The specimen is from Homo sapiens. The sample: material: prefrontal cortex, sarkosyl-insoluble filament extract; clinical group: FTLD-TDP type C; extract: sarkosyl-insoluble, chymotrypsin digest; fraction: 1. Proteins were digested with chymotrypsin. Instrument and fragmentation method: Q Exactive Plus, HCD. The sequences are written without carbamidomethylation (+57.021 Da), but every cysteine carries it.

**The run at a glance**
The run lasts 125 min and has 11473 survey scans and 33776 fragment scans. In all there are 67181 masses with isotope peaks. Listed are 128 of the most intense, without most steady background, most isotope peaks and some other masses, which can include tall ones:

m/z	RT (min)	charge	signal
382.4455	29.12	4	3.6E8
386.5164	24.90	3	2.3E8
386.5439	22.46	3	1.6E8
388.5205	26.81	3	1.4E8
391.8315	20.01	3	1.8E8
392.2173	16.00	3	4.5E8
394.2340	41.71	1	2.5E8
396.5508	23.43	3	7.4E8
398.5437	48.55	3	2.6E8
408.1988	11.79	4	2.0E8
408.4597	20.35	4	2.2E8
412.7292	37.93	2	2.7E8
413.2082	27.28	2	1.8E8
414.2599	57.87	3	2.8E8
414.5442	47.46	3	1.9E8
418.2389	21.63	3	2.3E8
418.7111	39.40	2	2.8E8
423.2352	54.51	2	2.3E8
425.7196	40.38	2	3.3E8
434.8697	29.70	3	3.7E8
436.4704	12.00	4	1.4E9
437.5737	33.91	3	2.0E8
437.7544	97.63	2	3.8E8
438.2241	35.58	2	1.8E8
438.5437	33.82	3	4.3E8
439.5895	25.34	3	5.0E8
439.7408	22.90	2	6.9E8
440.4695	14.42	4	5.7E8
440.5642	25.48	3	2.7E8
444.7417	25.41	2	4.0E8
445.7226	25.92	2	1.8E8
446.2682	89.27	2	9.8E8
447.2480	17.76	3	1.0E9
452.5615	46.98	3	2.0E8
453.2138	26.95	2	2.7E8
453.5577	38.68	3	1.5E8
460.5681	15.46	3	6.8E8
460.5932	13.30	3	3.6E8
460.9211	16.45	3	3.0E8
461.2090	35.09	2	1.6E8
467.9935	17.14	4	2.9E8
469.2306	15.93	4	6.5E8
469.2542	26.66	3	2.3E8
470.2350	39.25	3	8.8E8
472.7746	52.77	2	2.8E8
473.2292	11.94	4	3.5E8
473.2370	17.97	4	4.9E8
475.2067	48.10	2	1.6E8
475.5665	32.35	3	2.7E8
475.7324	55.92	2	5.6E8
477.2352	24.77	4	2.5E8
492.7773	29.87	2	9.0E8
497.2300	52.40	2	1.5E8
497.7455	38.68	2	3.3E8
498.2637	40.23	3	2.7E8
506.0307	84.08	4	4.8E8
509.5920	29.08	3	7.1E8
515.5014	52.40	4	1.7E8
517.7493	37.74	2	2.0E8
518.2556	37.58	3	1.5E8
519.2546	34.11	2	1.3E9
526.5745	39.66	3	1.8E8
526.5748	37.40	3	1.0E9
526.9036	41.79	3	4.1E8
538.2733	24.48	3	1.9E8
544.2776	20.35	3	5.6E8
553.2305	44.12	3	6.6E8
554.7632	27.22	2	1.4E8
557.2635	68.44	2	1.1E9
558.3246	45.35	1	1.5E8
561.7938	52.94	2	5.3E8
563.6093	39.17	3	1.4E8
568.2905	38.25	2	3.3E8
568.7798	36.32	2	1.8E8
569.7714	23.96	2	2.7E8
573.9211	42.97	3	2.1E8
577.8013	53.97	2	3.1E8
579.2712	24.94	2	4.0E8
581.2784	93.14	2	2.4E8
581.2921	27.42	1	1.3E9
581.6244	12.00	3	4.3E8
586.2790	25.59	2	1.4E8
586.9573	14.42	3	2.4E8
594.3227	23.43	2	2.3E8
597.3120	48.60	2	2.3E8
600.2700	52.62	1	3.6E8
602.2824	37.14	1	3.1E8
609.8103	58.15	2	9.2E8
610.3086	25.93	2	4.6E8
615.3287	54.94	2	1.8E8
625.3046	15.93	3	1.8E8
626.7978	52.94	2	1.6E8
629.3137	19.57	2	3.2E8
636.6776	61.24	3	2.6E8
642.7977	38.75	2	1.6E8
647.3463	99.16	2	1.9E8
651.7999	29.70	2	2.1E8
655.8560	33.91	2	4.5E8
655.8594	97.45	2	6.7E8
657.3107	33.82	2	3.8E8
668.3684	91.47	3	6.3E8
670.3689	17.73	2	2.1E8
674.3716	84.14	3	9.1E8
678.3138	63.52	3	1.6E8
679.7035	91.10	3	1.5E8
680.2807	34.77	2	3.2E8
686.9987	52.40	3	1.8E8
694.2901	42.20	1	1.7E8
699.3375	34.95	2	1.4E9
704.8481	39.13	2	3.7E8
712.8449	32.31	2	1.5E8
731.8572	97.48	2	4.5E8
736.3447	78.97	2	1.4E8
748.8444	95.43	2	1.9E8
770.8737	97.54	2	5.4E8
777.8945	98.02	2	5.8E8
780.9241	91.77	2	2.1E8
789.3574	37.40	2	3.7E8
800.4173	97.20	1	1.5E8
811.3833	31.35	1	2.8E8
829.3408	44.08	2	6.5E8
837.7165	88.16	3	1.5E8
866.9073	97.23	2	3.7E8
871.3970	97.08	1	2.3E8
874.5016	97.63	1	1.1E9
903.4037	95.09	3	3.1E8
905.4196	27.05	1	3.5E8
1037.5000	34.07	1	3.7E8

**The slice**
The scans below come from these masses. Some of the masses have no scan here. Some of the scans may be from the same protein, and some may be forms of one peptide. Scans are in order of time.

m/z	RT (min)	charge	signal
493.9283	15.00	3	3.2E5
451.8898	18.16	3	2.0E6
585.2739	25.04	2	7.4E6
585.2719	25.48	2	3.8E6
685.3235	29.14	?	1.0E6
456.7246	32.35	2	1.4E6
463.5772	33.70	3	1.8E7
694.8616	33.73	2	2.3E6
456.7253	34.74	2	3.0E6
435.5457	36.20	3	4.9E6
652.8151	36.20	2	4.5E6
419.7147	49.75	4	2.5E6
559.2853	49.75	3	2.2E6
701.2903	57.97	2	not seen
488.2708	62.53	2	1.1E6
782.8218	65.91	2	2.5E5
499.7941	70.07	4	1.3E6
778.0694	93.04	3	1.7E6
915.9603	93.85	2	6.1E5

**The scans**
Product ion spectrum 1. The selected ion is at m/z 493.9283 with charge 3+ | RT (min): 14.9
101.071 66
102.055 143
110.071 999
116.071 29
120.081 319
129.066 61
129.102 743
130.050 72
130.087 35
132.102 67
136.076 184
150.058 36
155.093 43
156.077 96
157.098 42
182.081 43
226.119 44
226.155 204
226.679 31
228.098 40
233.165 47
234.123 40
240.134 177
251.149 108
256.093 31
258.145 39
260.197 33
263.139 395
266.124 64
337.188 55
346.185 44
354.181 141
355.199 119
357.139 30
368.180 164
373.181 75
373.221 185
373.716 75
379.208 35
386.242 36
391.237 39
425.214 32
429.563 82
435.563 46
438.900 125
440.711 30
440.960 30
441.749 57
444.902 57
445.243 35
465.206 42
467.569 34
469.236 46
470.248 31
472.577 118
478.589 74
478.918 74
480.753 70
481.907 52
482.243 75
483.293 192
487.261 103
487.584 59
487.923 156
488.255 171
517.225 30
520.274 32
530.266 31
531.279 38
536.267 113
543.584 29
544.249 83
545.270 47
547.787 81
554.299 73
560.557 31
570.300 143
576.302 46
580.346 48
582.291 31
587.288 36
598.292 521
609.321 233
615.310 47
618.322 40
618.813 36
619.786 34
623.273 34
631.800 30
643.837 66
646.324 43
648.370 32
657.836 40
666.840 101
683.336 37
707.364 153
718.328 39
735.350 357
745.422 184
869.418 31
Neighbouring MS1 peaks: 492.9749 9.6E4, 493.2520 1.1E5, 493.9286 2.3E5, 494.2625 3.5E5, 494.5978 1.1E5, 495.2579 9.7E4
What each peak is: [(263.14, "y2 +PF"), (391.24, "y3 +K"), (520.27, "y4 +E"), (648.37, "y5 +K"), (745.42, "y6 +P"), (441.75, "y7 2+ +H"), (554.30, "y9 2+ +PQ"), (618.81, "y10 2+ +E"), (373.18, "b3 +RSE"), (598.29, "b5 +PQ"), (735.35, "b6 +H"), (368.18, "b6 2+"), (480.75, "b8 2+ +PK"), (545.27, "b9 2+ +E"), (609.32, "b10 2+ +K"), (373.22, "y3-H2O"), (718.33, "b6-NH3"), (536.27, "b9-H2O 2+"), (570.30, "a5"), (487.92, "precursor-H2O 3+"), (488.26, "precursor-NH3 3+"), (226.12, "int(PQ)"), (226.16, "int(PK)"), (240.13, "int(KE-H2O)"), (258.15, "int(KE)"), (266.12, "int(QH)"), (337.19, "int(PKE-H2O)"), (355.20, "int(PKE)"), (386.24, "int(KEK)"), (483.29, "int(PKEK)"), (580.35, "int(PKEKP)"), (101.07, "immonium Q"), (102.06, "immonium E"), (110.07, "immonium H"), (120.08, "immonium F")]
First choice: RSEPQHPKEKPF - 0.99
From: Pleckstrin homology domain-containing family A member 2 (PLEKHA2, Q9HB19)

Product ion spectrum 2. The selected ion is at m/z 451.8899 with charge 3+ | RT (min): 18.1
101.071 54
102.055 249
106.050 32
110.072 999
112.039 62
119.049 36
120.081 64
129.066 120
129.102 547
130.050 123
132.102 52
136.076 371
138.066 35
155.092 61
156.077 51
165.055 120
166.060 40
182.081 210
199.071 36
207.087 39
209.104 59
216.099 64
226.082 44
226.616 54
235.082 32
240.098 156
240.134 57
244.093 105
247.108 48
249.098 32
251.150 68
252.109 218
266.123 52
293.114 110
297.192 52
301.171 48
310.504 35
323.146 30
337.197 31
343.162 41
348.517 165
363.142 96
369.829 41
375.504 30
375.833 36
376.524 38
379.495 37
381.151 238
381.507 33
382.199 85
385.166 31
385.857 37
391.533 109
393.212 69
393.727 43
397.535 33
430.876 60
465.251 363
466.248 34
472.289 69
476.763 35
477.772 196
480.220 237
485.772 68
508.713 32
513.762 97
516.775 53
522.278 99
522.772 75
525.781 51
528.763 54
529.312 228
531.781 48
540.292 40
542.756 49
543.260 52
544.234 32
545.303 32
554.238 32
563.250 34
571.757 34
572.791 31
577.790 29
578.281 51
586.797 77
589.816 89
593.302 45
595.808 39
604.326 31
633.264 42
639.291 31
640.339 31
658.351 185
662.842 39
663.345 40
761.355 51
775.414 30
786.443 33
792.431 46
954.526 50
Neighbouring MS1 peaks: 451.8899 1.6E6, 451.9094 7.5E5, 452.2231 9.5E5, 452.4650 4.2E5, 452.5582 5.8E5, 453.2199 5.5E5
What each peak is: [(182.08, "y1 +Y"), (633.26, "y5"), (761.36, "y6 +K"), (252.11, "b2 +HN"), (381.15, "b3 +E"), (480.22, "b4 +V"), (593.30, "b5 +L"), (792.43, "b7 +KA"), (465.25, "b8 2+ +H"), (522.28, "b9 2+ +N"), (586.80, "b10 2+ +E"), (293.11, "y2-H2O"), (543.26, "y9-NH3 2+"), (235.08, "b2-NH3"), (363.14, "b3-H2O"), (775.41, "b7-NH3"), (513.76, "b9-NH3 2+"), (577.79, "b10-H2O 2+"), (578.28, "b10-NH3 2+"), (323.15, "int(AHN)"), (337.20, "int(KAH)"), (343.16, "int(NEV)"), (102.06, "immonium E"), (110.07, "immonium H"), (136.08, "immonium Y")]
First choice: HNEVLKAHNEY - 0.99
From: Golgi-associated plant pathogenesis-related protein 1 (GLIPR2, Q9H4G4)

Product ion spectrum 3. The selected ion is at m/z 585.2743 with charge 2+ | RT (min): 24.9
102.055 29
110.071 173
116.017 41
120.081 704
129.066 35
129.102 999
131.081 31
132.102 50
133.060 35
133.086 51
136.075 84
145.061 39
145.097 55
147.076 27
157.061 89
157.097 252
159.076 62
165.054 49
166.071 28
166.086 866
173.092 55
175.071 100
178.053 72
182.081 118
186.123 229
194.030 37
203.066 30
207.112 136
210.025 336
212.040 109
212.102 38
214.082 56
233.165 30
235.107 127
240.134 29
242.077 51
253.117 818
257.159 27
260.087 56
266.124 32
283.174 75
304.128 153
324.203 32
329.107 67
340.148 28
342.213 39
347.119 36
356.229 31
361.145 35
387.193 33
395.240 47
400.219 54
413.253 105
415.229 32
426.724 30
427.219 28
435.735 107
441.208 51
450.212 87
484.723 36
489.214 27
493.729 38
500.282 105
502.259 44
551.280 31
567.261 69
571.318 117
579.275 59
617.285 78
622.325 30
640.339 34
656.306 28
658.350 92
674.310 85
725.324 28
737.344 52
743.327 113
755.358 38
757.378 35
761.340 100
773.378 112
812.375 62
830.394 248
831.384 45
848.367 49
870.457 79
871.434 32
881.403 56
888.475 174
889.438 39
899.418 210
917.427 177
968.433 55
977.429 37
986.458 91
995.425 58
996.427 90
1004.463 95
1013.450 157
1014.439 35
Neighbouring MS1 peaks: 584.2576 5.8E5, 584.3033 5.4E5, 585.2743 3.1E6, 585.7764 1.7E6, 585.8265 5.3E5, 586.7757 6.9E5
What each peak is: [(166.09, "y1 +F"), (253.12, "y2 +S"), (340.15, "y3 +S"), (1013.45, "y11"), (157.10, "b2 +GV"), (342.21, "b4 +GK"), (413.25, "b5 +A"), (500.28, "b6 +S"), (571.32, "b7 +A"), (658.35, "b8 +S"), (773.38, "b9 +D"), (387.19, "b9 2+"), (830.39, "b10 +G"), (917.43, "b11 +S"), (1004.46, "b12 +S"), (235.11, "y2-H2O"), (996.43, "y11-NH3"), (324.20, "b4-H2O"), (395.24, "b5-H2O"), (640.34, "b8-H2O"), (755.36, "b9-H2O"), (899.42, "b11-H2O"), (450.21, "b11-H2O 2+"), (986.46, "b12-H2O"), (493.73, "b12-H2O 2+"), (129.10, "a2"), (186.12, "a3"), (889.44, "a11"), (131.08, "int(AS-CO)"), (145.06, "int(GS)"), (147.08, "int(SS-CO)"), (157.06, "int(SS-H2O)"), (159.08, "int(AS)"), (175.07, "int(SS)"), (203.07, "int(SD)"), (242.08, "int(SDG-H2O)"), (257.16, "int(GKA)"), (260.09, "int(SDG)"), (347.12, "int(SDGS)"), (356.23, "int(VGKA)"), (120.08, "immonium F")]
First choice: GVGKASASDGSSF - 0.99
From: Golgi-associated plant pathogenesis-related protein 1 (GLIPR2, Q9H4G4)

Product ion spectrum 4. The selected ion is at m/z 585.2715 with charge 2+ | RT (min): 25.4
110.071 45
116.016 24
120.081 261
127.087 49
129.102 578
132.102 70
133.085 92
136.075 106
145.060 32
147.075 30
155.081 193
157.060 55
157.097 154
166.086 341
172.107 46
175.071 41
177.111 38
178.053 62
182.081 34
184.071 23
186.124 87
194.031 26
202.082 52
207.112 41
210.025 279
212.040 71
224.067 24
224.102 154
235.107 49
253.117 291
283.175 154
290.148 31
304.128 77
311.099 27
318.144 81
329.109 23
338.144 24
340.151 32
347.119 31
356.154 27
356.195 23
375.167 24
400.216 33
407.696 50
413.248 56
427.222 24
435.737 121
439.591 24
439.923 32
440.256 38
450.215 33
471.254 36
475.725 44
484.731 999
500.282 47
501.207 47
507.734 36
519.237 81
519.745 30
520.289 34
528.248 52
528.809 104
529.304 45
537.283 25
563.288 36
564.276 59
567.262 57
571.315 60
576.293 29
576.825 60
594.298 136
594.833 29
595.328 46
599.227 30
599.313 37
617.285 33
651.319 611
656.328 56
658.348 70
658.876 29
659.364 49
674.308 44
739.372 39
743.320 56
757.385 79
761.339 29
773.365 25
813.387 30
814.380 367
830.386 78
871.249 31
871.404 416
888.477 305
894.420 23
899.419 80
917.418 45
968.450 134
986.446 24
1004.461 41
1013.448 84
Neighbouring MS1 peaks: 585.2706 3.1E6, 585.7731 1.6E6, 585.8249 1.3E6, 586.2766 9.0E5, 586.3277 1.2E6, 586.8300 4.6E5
Same precursor as scan 3. The peaks in common include scan 3's b9, b10, b11, b12, y1, y2, y3 and y11.
What each peak is: [(166.09, "y1 +F"), (253.12, "y2 +S"), (340.15, "y3 +S"), (599.23, "y6 +SDG"), (1013.45, "y11"), (157.10, "b2 +GV"), (413.25, "b5 +GKA"), (500.28, "b6 +S"), (571.32, "b7 +A"), (658.35, "b8 +S"), (773.37, "b9 +D"), (830.39, "b10 +G"), (917.42, "b11 +S"), (1004.46, "b12 +S"), (235.11, "y2-H2O"), (899.42, "b11-H2O"), (450.22, "b11-H2O 2+"), (986.45, "b12-H2O"), (129.10, "a2"), (186.12, "a3"), (347.12, "int(SDGS)"), (120.08, "immonium F")]
First choice: GVGKASASDGSSF - 0.90
From: Golgi-associated plant pathogenesis-related protein 1 (GLIPR2, Q9H4G4)

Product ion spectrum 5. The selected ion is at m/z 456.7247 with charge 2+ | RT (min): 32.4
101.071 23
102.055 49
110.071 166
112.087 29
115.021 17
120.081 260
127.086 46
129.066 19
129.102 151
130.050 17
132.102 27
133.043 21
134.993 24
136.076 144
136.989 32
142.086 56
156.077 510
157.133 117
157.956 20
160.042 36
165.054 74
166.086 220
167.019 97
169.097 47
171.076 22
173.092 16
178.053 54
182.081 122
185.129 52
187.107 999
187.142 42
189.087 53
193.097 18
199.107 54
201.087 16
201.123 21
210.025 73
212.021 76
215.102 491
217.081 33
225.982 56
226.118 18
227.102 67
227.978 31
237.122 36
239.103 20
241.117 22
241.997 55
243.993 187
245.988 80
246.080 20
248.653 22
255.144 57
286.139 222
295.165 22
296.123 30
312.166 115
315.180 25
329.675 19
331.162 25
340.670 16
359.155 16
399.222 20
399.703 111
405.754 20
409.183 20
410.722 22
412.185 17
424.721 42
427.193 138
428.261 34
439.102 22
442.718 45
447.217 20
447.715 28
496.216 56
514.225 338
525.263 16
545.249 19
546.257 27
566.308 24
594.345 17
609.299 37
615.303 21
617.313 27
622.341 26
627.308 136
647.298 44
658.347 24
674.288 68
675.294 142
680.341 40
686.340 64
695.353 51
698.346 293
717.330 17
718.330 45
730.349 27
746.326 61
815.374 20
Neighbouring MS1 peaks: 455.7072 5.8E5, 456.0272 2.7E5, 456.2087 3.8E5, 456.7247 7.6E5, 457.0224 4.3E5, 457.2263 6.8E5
What each peak is: [(156.08, "y1 +H"), (255.14, "y2 +V"), (312.17, "y3 +G"), (427.19, "y4 +D"), (514.23, "y5 +S"), (627.31, "y6 +L"), (698.35, "y7 +A"), (215.10, "b2 +DV"), (286.14, "b3 +A"), (399.22, "b4 +L"), (409.18, "y4-H2O"), (496.22, "y5-H2O"), (609.30, "y6-H2O"), (680.34, "y7-H2O"), (340.67, "y7-H2O 2+"), (187.11, "a2"), (447.72, "precursor-H2O 2+"), (157.13, "int(AL-CO)"), (185.13, "int(AL)"), (201.12, "int(LS)"), (359.16, "int(SDGV)"), (110.07, "immonium H")]
First choice: DVALSDGVH - 0.99
From: Fas apoptotic inhibitory molecule 1 (FAIM, Q9NVQ4)

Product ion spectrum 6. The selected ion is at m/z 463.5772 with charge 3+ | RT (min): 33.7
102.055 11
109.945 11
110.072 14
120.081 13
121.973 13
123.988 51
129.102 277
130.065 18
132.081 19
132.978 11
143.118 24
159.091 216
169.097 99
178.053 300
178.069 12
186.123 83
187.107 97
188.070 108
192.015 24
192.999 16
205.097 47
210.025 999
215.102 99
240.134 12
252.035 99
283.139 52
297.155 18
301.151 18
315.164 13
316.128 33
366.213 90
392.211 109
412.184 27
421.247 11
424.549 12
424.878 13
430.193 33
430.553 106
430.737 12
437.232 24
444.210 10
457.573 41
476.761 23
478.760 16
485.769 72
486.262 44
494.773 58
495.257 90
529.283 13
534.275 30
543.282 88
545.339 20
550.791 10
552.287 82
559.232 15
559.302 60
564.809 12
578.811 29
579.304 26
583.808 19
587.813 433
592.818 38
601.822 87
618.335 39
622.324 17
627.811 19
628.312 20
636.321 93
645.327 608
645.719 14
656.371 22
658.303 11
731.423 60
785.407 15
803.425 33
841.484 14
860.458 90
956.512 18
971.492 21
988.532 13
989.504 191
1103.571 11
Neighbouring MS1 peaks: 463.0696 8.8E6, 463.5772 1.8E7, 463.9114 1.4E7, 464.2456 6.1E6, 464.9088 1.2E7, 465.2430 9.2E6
What each peak is: [(205.10, "y1 +W"), (618.34, "y4 +RKE"), (731.42, "y5 +I"), (366.21, "y5 2+"), (860.46, "y6 +E"), (430.74, "y6 2+"), (989.50, "y7 +E"), (495.26, "y7 2+"), (559.30, "y8 2+ +K"), (587.81, "y9 2+ +G"), (392.21, "y9 3+"), (645.33, "y10 2+ +D"), (430.55, "y10 3+"), (215.10, "b2 +VD"), (658.30, "b6"), (592.82, "b10 2+"), (316.13, "y2-H2O"), (971.49, "y7-H2O"), (550.79, "y8-NH3 2+"), (578.81, "y9-H2O 2+"), (579.30, "y9-NH3 2+"), (636.32, "y10-H2O 2+"), (583.81, "b10-H2O 2+"), (187.11, "a2"), (457.57, "precursor-H2O 3+"), (186.12, "int(GK)"), (297.16, "int(GKE-H2O)"), (301.15, "int(DGK)"), (315.16, "int(GKE)"), (430.19, "int(DGKE)"), (444.21, "int(GKEE)"), (102.06, "immonium E"), (159.09, "immonium W")]
First choice: VDGKEEIRKEW - 0.99
From: Fas apoptotic inhibitory molecule 1 (FAIM, Q9NVQ4)

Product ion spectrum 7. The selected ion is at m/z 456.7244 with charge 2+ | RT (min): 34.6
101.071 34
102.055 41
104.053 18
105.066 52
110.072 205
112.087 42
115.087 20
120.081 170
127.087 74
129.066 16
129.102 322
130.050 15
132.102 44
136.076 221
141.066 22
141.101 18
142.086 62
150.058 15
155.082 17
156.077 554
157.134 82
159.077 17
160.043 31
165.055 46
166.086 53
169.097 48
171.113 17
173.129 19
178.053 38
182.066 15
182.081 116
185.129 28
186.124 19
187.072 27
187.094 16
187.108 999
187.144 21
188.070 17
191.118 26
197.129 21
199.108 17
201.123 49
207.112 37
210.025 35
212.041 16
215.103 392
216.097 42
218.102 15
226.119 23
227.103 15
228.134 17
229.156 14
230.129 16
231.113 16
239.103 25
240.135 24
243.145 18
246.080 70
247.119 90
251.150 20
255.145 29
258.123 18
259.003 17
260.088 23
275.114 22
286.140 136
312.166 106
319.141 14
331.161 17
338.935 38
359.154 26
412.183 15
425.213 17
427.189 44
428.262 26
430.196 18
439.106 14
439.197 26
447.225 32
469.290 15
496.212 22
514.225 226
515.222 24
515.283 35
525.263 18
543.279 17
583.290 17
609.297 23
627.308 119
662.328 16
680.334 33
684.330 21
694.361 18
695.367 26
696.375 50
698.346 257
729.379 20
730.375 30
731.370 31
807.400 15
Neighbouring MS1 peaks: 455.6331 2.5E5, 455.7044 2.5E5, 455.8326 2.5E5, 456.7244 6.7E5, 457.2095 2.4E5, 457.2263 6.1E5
Same precursor as scan 5, but 2 min later. Recurring here: scan 5's b3, y1, y2, y3, y4, y5, y6 and y7.
What each peak is: [(156.08, "y1 +H"), (255.15, "y2 +V"), (312.17, "y3 +G"), (427.19, "y4 +D"), (514.23, "y5 +S"), (627.31, "y6 +L"), (698.35, "y7 +A"), (215.10, "b2 +DV"), (286.14, "b3 +A"), (496.21, "y5-H2O"), (609.30, "y6-H2O"), (680.33, "y7-H2O"), (187.11, "a2"), (157.13, "int(AL-CO)"), (171.11, "int(VA)"), (173.13, "int(LS-CO)"), (185.13, "int(AL)"), (201.12, "int(LS)"), (260.09, "int(SDG)"), (359.15, "int(SDGV)"), (110.07, "immonium H")]
First choice: DVALSDGVH - 0.99
From: Fas apoptotic inhibitory molecule 1 (FAIM, Q9NVQ4)

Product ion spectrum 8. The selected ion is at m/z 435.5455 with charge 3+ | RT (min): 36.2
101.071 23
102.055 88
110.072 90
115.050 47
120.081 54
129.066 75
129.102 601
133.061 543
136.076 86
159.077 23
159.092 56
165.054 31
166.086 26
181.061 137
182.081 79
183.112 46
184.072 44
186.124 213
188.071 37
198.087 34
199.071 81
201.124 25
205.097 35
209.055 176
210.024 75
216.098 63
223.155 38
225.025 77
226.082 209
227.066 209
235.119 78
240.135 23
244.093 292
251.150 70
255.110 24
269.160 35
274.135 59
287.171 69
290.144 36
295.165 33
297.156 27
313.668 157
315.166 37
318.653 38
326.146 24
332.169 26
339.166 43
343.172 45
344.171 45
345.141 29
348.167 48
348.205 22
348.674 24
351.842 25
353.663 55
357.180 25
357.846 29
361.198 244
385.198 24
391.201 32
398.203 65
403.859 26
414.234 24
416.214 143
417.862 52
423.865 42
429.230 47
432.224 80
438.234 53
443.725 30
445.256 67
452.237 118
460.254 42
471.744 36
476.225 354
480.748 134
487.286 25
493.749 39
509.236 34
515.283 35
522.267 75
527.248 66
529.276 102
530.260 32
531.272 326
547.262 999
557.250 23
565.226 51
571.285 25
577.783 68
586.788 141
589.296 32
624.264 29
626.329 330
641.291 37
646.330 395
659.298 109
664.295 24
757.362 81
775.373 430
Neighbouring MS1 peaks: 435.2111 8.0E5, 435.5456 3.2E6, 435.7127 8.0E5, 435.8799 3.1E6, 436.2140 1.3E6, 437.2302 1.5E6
What each peak is: [(205.10, "y1 +W"), (361.20, "y2 +R"), (476.23, "y3 +D"), (547.26, "y4 +A"), (274.14, "y4 2+"), (646.33, "y5 +V"), (775.37, "y6 +E"), (452.24, "y7 2+ +K"), (480.75, "y8 2+ +G"), (531.27, "y9 2+ +T"), (244.09, "b2 +DQ"), (345.14, "b3 +T"), (530.26, "b5 +GK"), (659.30, "b6 +E"), (344.17, "y2-NH3"), (757.36, "y6-H2O"), (443.73, "y7-NH3 2+"), (471.74, "y8-H2O 2+"), (522.27, "y9-H2O 2+"), (586.79, "y10-NH3 2+"), (226.08, "b2-H2O"), (227.07, "b2-NH3"), (641.29, "b6-H2O"), (216.10, "a2"), (159.08, "int(TG)"), (186.12, "int(GK)"), (269.16, "int(TGK-H2O)"), (287.17, "int(TGK)"), (297.16, "int(GKE-H2O)"), (315.17, "int(GKE)"), (343.17, "int(ADR)"), (414.23, "int(GKEV)"), (416.21, "int(TGKE)"), (101.07, "immonium Q"), (102.06, "immonium E"), (159.09, "immonium W")]
First choice: DQTGKEVADRW - 0.99
From: Golgi-associated plant pathogenesis-related protein 1 (GLIPR2, Q9H4G4)

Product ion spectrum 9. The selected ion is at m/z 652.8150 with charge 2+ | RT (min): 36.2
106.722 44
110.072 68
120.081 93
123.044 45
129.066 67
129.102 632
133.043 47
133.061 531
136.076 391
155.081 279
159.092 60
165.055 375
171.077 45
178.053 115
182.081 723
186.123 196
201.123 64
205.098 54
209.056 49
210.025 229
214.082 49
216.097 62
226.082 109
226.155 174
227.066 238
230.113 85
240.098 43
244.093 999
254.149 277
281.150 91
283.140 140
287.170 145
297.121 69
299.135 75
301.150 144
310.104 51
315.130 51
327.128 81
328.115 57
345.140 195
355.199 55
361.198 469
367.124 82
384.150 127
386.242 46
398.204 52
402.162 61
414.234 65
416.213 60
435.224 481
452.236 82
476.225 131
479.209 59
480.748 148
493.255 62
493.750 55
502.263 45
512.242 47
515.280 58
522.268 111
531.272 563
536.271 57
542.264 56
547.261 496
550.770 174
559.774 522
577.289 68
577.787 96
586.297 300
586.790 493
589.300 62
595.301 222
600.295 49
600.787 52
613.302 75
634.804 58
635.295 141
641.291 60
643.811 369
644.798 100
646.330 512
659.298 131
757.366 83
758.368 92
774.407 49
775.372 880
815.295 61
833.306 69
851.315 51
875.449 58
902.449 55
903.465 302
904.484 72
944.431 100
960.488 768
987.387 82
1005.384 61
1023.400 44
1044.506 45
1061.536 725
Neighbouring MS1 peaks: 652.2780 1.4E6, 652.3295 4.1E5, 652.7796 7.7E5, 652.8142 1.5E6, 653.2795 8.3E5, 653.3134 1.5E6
Same neutral mass as scan 8, at another charge and at about the same time. Shared peaks include that scan's y2, y3, y4, y5, y6, y7 2+, y8 2+ and y9 2+.
What each peak is: [(205.10, "y1 +W"), (361.20, "y2 +R"), (476.23, "y3 +D"), (547.26, "y4 +A"), (646.33, "y5 +V"), (775.37, "y6 +E"), (903.47, "y7 +K"), (452.24, "y7 2+"), (960.49, "y8 +G"), (480.75, "y8 2+"), (1061.54, "y9 +T"), (531.27, "y9 2+"), (595.30, "y10 2+ +Q"), (244.09, "b2 +DQ"), (345.14, "b3 +T"), (402.16, "b4 +G"), (659.30, "b6 +KE"), (758.37, "b7 +V"), (944.43, "b9 +AD"), (550.77, "b10 2+ +R"), (757.37, "y6-H2O"), (1044.51, "y9-NH3"), (522.27, "y9-H2O 2+"), (586.30, "y10-H2O 2+"), (586.79, "y10-NH3 2+"), (226.08, "b2-H2O"), (227.07, "b2-NH3"), (327.13, "b3-H2O"), (328.12, "b3-NH3"), (384.15, "b4-H2O"), (512.24, "b5-H2O"), (641.29, "b6-H2O"), (216.10, "a2"), (643.81, "precursor-H2O 2+"), (186.12, "int(GK)"), (230.11, "int(QT)"), (287.17, "int(TGK)"), (414.23, "int(GKEV)"), (416.21, "int(TGKE)"), (159.09, "immonium W")]
First choice: DQTGKEVADRW - 0.99
From: Golgi-associated plant pathogenesis-related protein 1 (GLIPR2, Q9H4G4)

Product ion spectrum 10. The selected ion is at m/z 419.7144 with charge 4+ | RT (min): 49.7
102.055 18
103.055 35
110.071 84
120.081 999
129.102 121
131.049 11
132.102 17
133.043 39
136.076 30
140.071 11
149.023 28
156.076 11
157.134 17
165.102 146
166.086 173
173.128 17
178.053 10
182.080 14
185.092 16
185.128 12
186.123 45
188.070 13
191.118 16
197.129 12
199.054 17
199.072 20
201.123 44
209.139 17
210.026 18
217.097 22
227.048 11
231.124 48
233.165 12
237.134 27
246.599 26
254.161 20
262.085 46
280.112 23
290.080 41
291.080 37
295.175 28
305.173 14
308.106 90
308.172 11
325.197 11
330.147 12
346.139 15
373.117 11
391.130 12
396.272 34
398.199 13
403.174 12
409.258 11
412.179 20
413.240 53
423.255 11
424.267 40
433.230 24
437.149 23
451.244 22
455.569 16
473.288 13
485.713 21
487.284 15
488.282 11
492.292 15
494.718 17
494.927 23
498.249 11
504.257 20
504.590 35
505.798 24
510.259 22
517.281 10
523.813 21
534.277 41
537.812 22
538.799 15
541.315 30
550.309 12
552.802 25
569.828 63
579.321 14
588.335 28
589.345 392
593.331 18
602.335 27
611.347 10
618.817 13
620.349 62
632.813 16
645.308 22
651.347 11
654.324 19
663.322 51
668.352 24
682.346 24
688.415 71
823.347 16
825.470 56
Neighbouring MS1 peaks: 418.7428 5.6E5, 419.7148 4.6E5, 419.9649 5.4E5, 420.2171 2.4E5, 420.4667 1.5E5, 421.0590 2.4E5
What each peak is: [(166.09, "y1 +F"), (492.29, "y4 +RAV"), (589.35, "y5 +P"), (295.18, "y5 2+"), (688.42, "y6 +V"), (825.47, "y7 +H"), (413.24, "y7 2+"), (505.80, "y9 2+ +GK"), (541.32, "y10 2+ +A"), (569.83, "y11 2+ +G"), (620.35, "y12 2+ +T"), (510.26, "y14 3+ +CE"), (308.11, "b2 +FC"), (437.15, "b3 +E"), (494.72, "b9 2+"), (330.15, "b9 3+"), (504.26, "b14 3+"), (611.35, "y12-H2O 2+"), (485.71, "b9-H2O 2+"), (280.11, "a2"), (186.12, "int(GK)"), (197.13, "int(VP)"), (209.14, "int(HV-CO)"), (237.13, "int(HV)"), (254.16, "int(PR)"), (262.09, "int(CE-CO)"), (290.08, "int(CE)"), (325.20, "int(PRA)"), (373.12, "int(CET-H2O)"), (391.13, "int(CET)"), (424.27, "int(VPRA)"), (102.06, "immonium E"), (110.07, "immonium H"), (120.08, "immonium F"), (133.04, "immonium C(cam)"), (504.59, "b14 3+ 13C")]
First choice: FCETGAGKHVPRAVF - 0.99
From: Tubulin alpha-4A chain (TUBA4A, P68366)

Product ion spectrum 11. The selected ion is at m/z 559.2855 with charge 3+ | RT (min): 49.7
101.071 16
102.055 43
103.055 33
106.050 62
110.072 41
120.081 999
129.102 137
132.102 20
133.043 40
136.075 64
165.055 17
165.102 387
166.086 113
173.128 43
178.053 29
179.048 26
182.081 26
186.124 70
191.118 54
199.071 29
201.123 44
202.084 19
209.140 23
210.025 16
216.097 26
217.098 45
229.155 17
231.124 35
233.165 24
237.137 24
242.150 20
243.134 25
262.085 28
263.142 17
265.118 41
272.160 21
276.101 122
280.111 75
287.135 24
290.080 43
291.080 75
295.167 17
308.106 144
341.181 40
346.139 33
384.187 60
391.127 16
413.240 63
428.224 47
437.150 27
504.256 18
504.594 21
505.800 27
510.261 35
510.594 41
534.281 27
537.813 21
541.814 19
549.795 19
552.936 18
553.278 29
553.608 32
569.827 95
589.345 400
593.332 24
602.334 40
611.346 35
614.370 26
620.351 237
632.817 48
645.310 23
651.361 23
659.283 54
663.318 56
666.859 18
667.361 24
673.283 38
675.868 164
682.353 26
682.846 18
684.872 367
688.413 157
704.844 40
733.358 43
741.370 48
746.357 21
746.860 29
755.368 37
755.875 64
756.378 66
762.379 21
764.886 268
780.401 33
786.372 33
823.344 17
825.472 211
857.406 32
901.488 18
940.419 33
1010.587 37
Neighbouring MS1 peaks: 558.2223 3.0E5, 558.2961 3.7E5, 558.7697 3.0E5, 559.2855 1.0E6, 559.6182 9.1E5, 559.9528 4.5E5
The same neutral mass as scan 10, at another charge and at about the same time. The peaks in common include that scan's y5, y6, y7, y7 2+, y9 2+, y11 2+, y12 2+ and y14 3+.
What each peak is: [(166.09, "y1 +F"), (589.35, "y5"), (688.41, "y6 +V"), (825.47, "y7 +H"), (413.24, "y7 2+"), (1010.59, "y9 +GK"), (505.80, "y9 2+"), (569.83, "y11 2+ +GA"), (620.35, "y12 2+ +T"), (684.87, "y13 2+ +E"), (764.89, "y14 2+ +C"), (510.26, "y14 3+"), (308.11, "b2 +FC"), (437.15, "b3 +E"), (755.88, "b14 2+"), (611.35, "y12-H2O 2+"), (675.87, "y13-H2O 2+"), (756.38, "y14-NH3 2+"), (280.11, "a2"), (553.28, "precursor-H2O 3+"), (553.61, "precursor-NH3 3+"), (186.12, "int(GK)"), (262.09, "int(CE-CO)"), (287.14, "int(TGAG)"), (290.08, "int(CE)"), (391.13, "int(CET)"), (102.06, "immonium E"), (110.07, "immonium H"), (120.08, "immonium F"), (133.04, "immonium C(cam)"), (510.59, "y14 3+ 13C")]
First choice: FCETGAGKHVPRAVF - 0.99
From: Tubulin alpha-4A chain (TUBA4A, P68366)

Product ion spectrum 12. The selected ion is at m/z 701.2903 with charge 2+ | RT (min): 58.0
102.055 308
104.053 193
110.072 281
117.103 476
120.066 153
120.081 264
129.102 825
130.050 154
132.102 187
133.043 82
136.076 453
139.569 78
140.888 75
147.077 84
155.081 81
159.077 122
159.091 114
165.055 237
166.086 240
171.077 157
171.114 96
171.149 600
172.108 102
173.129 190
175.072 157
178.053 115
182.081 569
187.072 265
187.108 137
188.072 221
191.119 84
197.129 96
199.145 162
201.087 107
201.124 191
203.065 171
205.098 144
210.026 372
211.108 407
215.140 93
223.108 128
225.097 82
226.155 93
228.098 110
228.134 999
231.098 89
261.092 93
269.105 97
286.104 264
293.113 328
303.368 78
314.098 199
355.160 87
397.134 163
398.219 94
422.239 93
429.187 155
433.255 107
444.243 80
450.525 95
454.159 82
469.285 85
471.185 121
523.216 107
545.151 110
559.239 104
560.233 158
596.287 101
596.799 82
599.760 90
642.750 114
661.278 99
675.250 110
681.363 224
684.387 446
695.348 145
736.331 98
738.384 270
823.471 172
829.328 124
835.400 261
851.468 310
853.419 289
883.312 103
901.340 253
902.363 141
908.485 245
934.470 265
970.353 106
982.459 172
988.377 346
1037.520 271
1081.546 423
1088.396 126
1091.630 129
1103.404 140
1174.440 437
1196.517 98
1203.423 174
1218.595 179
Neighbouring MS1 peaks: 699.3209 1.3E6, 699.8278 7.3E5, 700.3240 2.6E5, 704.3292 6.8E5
What each peak is: [(205.10, "y1 +W"), (429.19, "y3 +HS"), (560.23, "y4 +M"), (675.25, "y5 +D"), (901.34, "y7 +PE"), (988.38, "y8 +S"), (1103.40, "y9 +D"), (1174.44, "y10 +A"), (228.13, "b2 +VQ"), (970.35, "y8-H2O"), (642.75, "y11-H2O 2+"), (211.11, "b2-NH3"), (102.06, "immonium E"), (104.05, "immonium M"), (110.07, "immonium H"), (159.09, "immonium W")]
First choice: VQADSPEDMHSW - 0.99
From: Pleckstrin homology domain-containing family A member 2 (PLEKHA2, Q9HB19)

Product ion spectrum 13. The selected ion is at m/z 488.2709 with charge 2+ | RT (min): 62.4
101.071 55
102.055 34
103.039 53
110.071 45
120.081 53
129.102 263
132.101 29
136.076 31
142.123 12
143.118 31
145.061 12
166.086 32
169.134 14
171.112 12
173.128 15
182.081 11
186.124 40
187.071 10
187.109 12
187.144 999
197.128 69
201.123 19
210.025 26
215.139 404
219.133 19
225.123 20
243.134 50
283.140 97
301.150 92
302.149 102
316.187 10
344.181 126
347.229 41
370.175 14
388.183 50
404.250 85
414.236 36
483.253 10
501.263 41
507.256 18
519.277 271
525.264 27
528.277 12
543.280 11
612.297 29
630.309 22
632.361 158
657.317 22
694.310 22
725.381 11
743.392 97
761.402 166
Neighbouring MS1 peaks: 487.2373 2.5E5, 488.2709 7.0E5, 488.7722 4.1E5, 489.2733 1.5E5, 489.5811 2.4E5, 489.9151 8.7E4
What each peak is: [(132.10, "y1 +L"), (219.13, "y2 +S"), (347.23, "y3 +K"), (404.25, "y4 +G"), (519.28, "y5 +N[Deamidated]"), (632.36, "y6 +I"), (761.40, "y7 +E"), (215.14, "b2 +TL"), (344.18, "b3 +E"), (201.12, "y2-H2O"), (501.26, "y5-H2O"), (743.39, "y7-H2O"), (197.13, "b2-H2O"), (187.14, "a2"), (316.19, "a3"), (186.12, "int(GK)"), (225.12, "int(LE-H2O)"), (243.13, "int(LE)"), (301.15, "int(N[Deamidated]GK)"), (388.18, "int(N[Deamidated]GKS)"), (414.24, "int(IN[Deamidated]GK)"), (102.06, "immonium E")]
First choice: TLEIN[Deamidated]GKSL - 0.99
From: Fas apoptotic inhibitory molecule 1 (FAIM, Q9NVQ4)

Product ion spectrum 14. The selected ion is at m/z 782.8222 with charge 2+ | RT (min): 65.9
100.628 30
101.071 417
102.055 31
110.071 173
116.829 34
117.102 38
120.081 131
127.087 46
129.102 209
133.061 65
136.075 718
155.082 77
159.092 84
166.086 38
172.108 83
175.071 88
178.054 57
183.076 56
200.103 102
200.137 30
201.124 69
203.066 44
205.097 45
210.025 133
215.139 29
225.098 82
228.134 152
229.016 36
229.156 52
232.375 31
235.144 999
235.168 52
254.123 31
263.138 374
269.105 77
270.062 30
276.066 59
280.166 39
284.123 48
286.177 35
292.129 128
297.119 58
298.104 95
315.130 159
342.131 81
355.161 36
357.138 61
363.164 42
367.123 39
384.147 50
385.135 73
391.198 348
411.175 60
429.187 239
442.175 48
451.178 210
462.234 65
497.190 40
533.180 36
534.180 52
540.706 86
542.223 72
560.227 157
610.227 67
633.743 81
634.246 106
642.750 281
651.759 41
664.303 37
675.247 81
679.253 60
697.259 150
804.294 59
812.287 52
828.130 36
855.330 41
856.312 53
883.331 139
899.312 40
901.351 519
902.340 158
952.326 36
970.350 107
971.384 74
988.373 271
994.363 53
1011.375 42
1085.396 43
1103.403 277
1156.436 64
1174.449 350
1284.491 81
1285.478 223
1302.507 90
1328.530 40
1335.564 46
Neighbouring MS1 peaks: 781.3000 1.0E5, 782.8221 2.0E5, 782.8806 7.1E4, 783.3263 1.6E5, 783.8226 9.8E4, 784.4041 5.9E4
Compared with scan 12, the neutral mass is about 163.06 Da heavier. Shared peaks include that scan's y1, y3, y4, y5, y7, y8, y9 and y10. Moved by the same mass: scan 12's b2 to 391.20 (b3 here).
What each peak is: [(205.10, "y1 +W"), (292.13, "y2 +S"), (429.19, "y3 +H"), (560.23, "y4 +M"), (675.25, "y5 +D"), (804.29, "y6 +E"), (901.35, "y7 +P"), (451.18, "y7 2+"), (988.37, "y8 +S"), (1103.40, "y9 +D"), (1174.45, "y10 +A"), (1302.51, "y11 +Q"), (651.76, "y11 2+"), (263.14, "b2 +YV"), (391.20, "b3 +Q"), (462.23, "b4 +A"), (411.18, "y3-H2O"), (542.22, "y4-H2O"), (883.33, "y7-H2O"), (442.18, "y7-H2O 2+"), (1085.40, "y9-H2O"), (1156.44, "y10-H2O"), (1284.49, "y11-H2O"), (1285.48, "y11-NH3"), (642.75, "y11-H2O 2+"), (235.14, "a2"), (172.11, "int(QA-CO)"), (175.07, "int(DS-CO)"), (200.10, "int(QA)"), (200.14, "int(VQ-CO)"), (203.07, "int(DS)"), (225.10, "int(HS)"), (228.13, "int(VQ)"), (269.11, "int(MH)"), (315.13, "int(QAD)"), (342.13, "int(PED)"), (610.23, "int(PEDMH)"), (697.26, "int(PEDMHS)"), (101.07, "immonium Q"), (102.06, "immonium E"), (110.07, "immonium H"), (136.08, "immonium Y"), (159.09, "immonium W")]
First choice: YVQADSPEDMHSW - 0.99
From: Pleckstrin homology domain-containing family A member 2 (PLEKHA2, Q9HB19)

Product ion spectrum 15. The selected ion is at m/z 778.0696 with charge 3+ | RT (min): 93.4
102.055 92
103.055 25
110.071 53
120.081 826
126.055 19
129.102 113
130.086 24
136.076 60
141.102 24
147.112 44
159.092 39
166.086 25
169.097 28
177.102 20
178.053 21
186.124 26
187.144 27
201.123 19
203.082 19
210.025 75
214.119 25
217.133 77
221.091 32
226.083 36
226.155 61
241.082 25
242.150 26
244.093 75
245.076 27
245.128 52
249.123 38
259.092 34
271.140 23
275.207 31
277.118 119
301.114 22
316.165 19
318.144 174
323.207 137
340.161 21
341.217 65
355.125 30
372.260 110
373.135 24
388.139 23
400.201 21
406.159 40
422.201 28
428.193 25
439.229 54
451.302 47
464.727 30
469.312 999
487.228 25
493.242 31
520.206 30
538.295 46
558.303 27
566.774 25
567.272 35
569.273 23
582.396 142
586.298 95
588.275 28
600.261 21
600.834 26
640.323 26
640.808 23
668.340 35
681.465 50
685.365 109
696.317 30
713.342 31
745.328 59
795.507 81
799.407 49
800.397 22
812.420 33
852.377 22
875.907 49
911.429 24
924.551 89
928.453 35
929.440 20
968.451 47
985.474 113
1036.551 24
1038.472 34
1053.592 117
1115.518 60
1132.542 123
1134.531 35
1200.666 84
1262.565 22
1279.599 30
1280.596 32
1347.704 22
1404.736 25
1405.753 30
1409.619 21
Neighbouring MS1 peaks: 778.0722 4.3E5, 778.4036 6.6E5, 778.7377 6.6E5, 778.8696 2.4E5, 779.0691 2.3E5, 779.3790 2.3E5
What each peak is: [(147.11, "y1 +K"), (275.21, "y2 +K"), (372.26, "y3 +P"), (469.31, "y4 +P"), (582.40, "y5 +L"), (681.47, "y6 +V"), (795.51, "y7 +N"), (924.55, "y8 +E"), (1053.59, "y9 +E"), (1200.67, "y10 +F"), (600.83, "y10 2+"), (245.13, "b2 +FP"), (316.17, "b3 +A"), (487.23, "b5 +GN"), (586.30, "b6 +V"), (685.37, "b7 +V"), (799.41, "b8 +N"), (928.45, "b9 +E"), (985.47, "b10 +G"), (1132.54, "b11 +F"), (1279.60, "b12 +F"), (129.10, "y1-H2O"), (130.09, "y1-NH3"), (451.30, "y4-H2O"), (569.27, "b6-NH3"), (668.34, "b7-NH3"), (911.43, "b9-NH3"), (968.45, "b10-NH3"), (1115.52, "b11-NH3"), (217.13, "a2"), (558.30, "a6"), (141.10, "int(PA-CO)"), (169.10, "int(PA)"), (186.12, "int(NV-CO)"), (214.12, "int(NV)"), (226.08, "int(NE-H2O)"), (226.16, "int(PK)"), (241.08, "int(EE-H2O)"), (244.09, "int(NE)"), (249.12, "int(FE-CO)"), (259.09, "int(EE)"), (271.14, "int(GNV)"), (277.12, "int(FE)"), (301.11, "int(NEG)"), (323.21, "int(PPK)"), (340.16, "int(PAGN)"), (355.13, "int(EEN-H2O)"), (373.14, "int(EEN)"), (406.16, "int(FEE)"), (439.23, "int(PAGNV)"), (520.21, "int(FEEN)"), (538.30, "int(PAGNVV)"), (102.06, "immonium E"), (120.08, "immonium F"), (1280.60, "b12 13C")]
First choice: FPAGNVVNEGFFEENVLPPKK - 0.90 or PFAGNVVNEGFFEENVLPPKK - 0.10
Two adjacent residues could be the other way round.
From: Golgi-associated plant pathogenesis-related protein 1 (GLIPR2, Q9H4G4)

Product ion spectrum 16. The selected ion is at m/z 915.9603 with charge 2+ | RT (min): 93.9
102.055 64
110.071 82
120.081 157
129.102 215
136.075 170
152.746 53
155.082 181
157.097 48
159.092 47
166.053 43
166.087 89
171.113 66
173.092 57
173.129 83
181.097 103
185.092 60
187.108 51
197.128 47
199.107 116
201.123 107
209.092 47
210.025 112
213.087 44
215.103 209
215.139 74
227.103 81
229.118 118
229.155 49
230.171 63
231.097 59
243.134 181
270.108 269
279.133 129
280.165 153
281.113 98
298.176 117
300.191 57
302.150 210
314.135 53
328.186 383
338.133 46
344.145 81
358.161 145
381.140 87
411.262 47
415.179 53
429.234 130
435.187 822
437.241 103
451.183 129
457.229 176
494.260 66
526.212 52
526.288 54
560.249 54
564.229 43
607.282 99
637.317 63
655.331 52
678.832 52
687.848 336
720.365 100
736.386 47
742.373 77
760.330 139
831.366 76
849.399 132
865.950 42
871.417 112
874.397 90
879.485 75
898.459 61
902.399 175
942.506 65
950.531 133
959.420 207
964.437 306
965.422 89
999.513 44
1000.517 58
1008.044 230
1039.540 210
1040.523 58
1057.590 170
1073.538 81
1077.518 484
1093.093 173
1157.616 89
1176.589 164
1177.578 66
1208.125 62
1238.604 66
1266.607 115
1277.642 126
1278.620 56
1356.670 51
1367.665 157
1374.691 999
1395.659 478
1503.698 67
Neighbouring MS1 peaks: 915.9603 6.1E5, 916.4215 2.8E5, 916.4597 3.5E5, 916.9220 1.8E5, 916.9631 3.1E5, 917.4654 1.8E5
What each peak is: [(279.13, "y2 +PY"), (451.18, "y4 +N[Deamidated]G"), (607.28, "y5 +R"), (720.37, "y6 +I"), (849.40, "y7 +E"), (964.44, "y8 +D"), (1077.52, "y9 +I"), (1176.59, "y10 +V"), (1277.64, "y11 +T"), (1374.69, "y12 +P"), (687.85, "y12 2+"), (215.10, "b2 +VD"), (328.19, "b3 +L"), (457.23, "b4 +E"), (655.33, "b6 +PT"), (1356.67, "y12-H2O"), (637.32, "b6-H2O"), (736.39, "b7-H2O"), (187.11, "a2"), (300.19, "a3"), (429.23, "a4"), (270.11, "int(N[Deamidated]GP)"), (280.17, "int(PTV-H2O)"), (298.18, "int(PTV)"), (358.16, "int(DLE)"), (411.26, "int(PTVI)"), (526.29, "int(PTVID)"), (102.06, "immonium E"), (136.08, "immonium Y")]
First choice: VDLEPTVIDEIRN[Deamidated]GPY - 0.98
From: Tubulin alpha-4A chain (TUBA4A, P68366)

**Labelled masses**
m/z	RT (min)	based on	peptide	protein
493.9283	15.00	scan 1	RSEPQHPKEKPF	PLEKHA2
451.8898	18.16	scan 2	HNEVLKAHNEY	GLIPR2
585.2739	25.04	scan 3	GVGKASASDGSSF	GLIPR2
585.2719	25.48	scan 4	GVGKASASDGSSF	GLIPR2
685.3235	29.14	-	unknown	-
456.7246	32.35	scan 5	DVALSDGVH	FAIM
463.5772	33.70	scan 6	VDGKEEIRKEW	FAIM
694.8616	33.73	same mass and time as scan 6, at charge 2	VDGKEEIRKEW	FAIM
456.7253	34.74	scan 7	DVALSDGVH	FAIM
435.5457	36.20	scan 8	DQTGKEVADRW	GLIPR2
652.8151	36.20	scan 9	DQTGKEVADRW	GLIPR2
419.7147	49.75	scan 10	FCETGAGKHVPRAVF	TUBA4A
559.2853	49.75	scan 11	FCETGAGKHVPRAVF	TUBA4A
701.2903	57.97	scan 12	VQADSPEDMHSW	PLEKHA2
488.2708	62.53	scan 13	TLEIN[Deamidated]GKSL	FAIM
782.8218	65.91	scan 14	YVQADSPEDMHSW	PLEKHA2
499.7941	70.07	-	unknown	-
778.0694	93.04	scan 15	FPAGNVVNEGFFEENVLPPKK	GLIPR2
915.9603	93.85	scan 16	VDLEPTVIDEIRN[Deamidated]GPY	TUBA4A

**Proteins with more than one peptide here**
- Scans 1, 12 and 14: 3 peptides of Pleckstrin homology domain-containing family A member 2 (PLEKHA2, Q9HB19). These scans cover residues 277-289 and 400-411 of its 425 residues.
- Scans 2, 3, 4, 8, 9 and 15: 4 peptides of Golgi-associated plant pathogenesis-related protein 1 (GLIPR2, Q9H4G4). These scans cover residues 10-20, 73-83, 116-128 and 134-154 of its 154 residues.
- Scans 5, 6, 7 and 13: 3 peptides of Fas apoptotic inhibitory molecule 1 (FAIM, Q9NVQ4). These scans cover residues 9-17, 34-44 and 78-86 of its 179 residues.
- Scans 10, 11 and 16: 2 peptides of Tubulin alpha-4A chain (TUBA4A, P68366). These scans cover residues 53-83 of its 448 residues.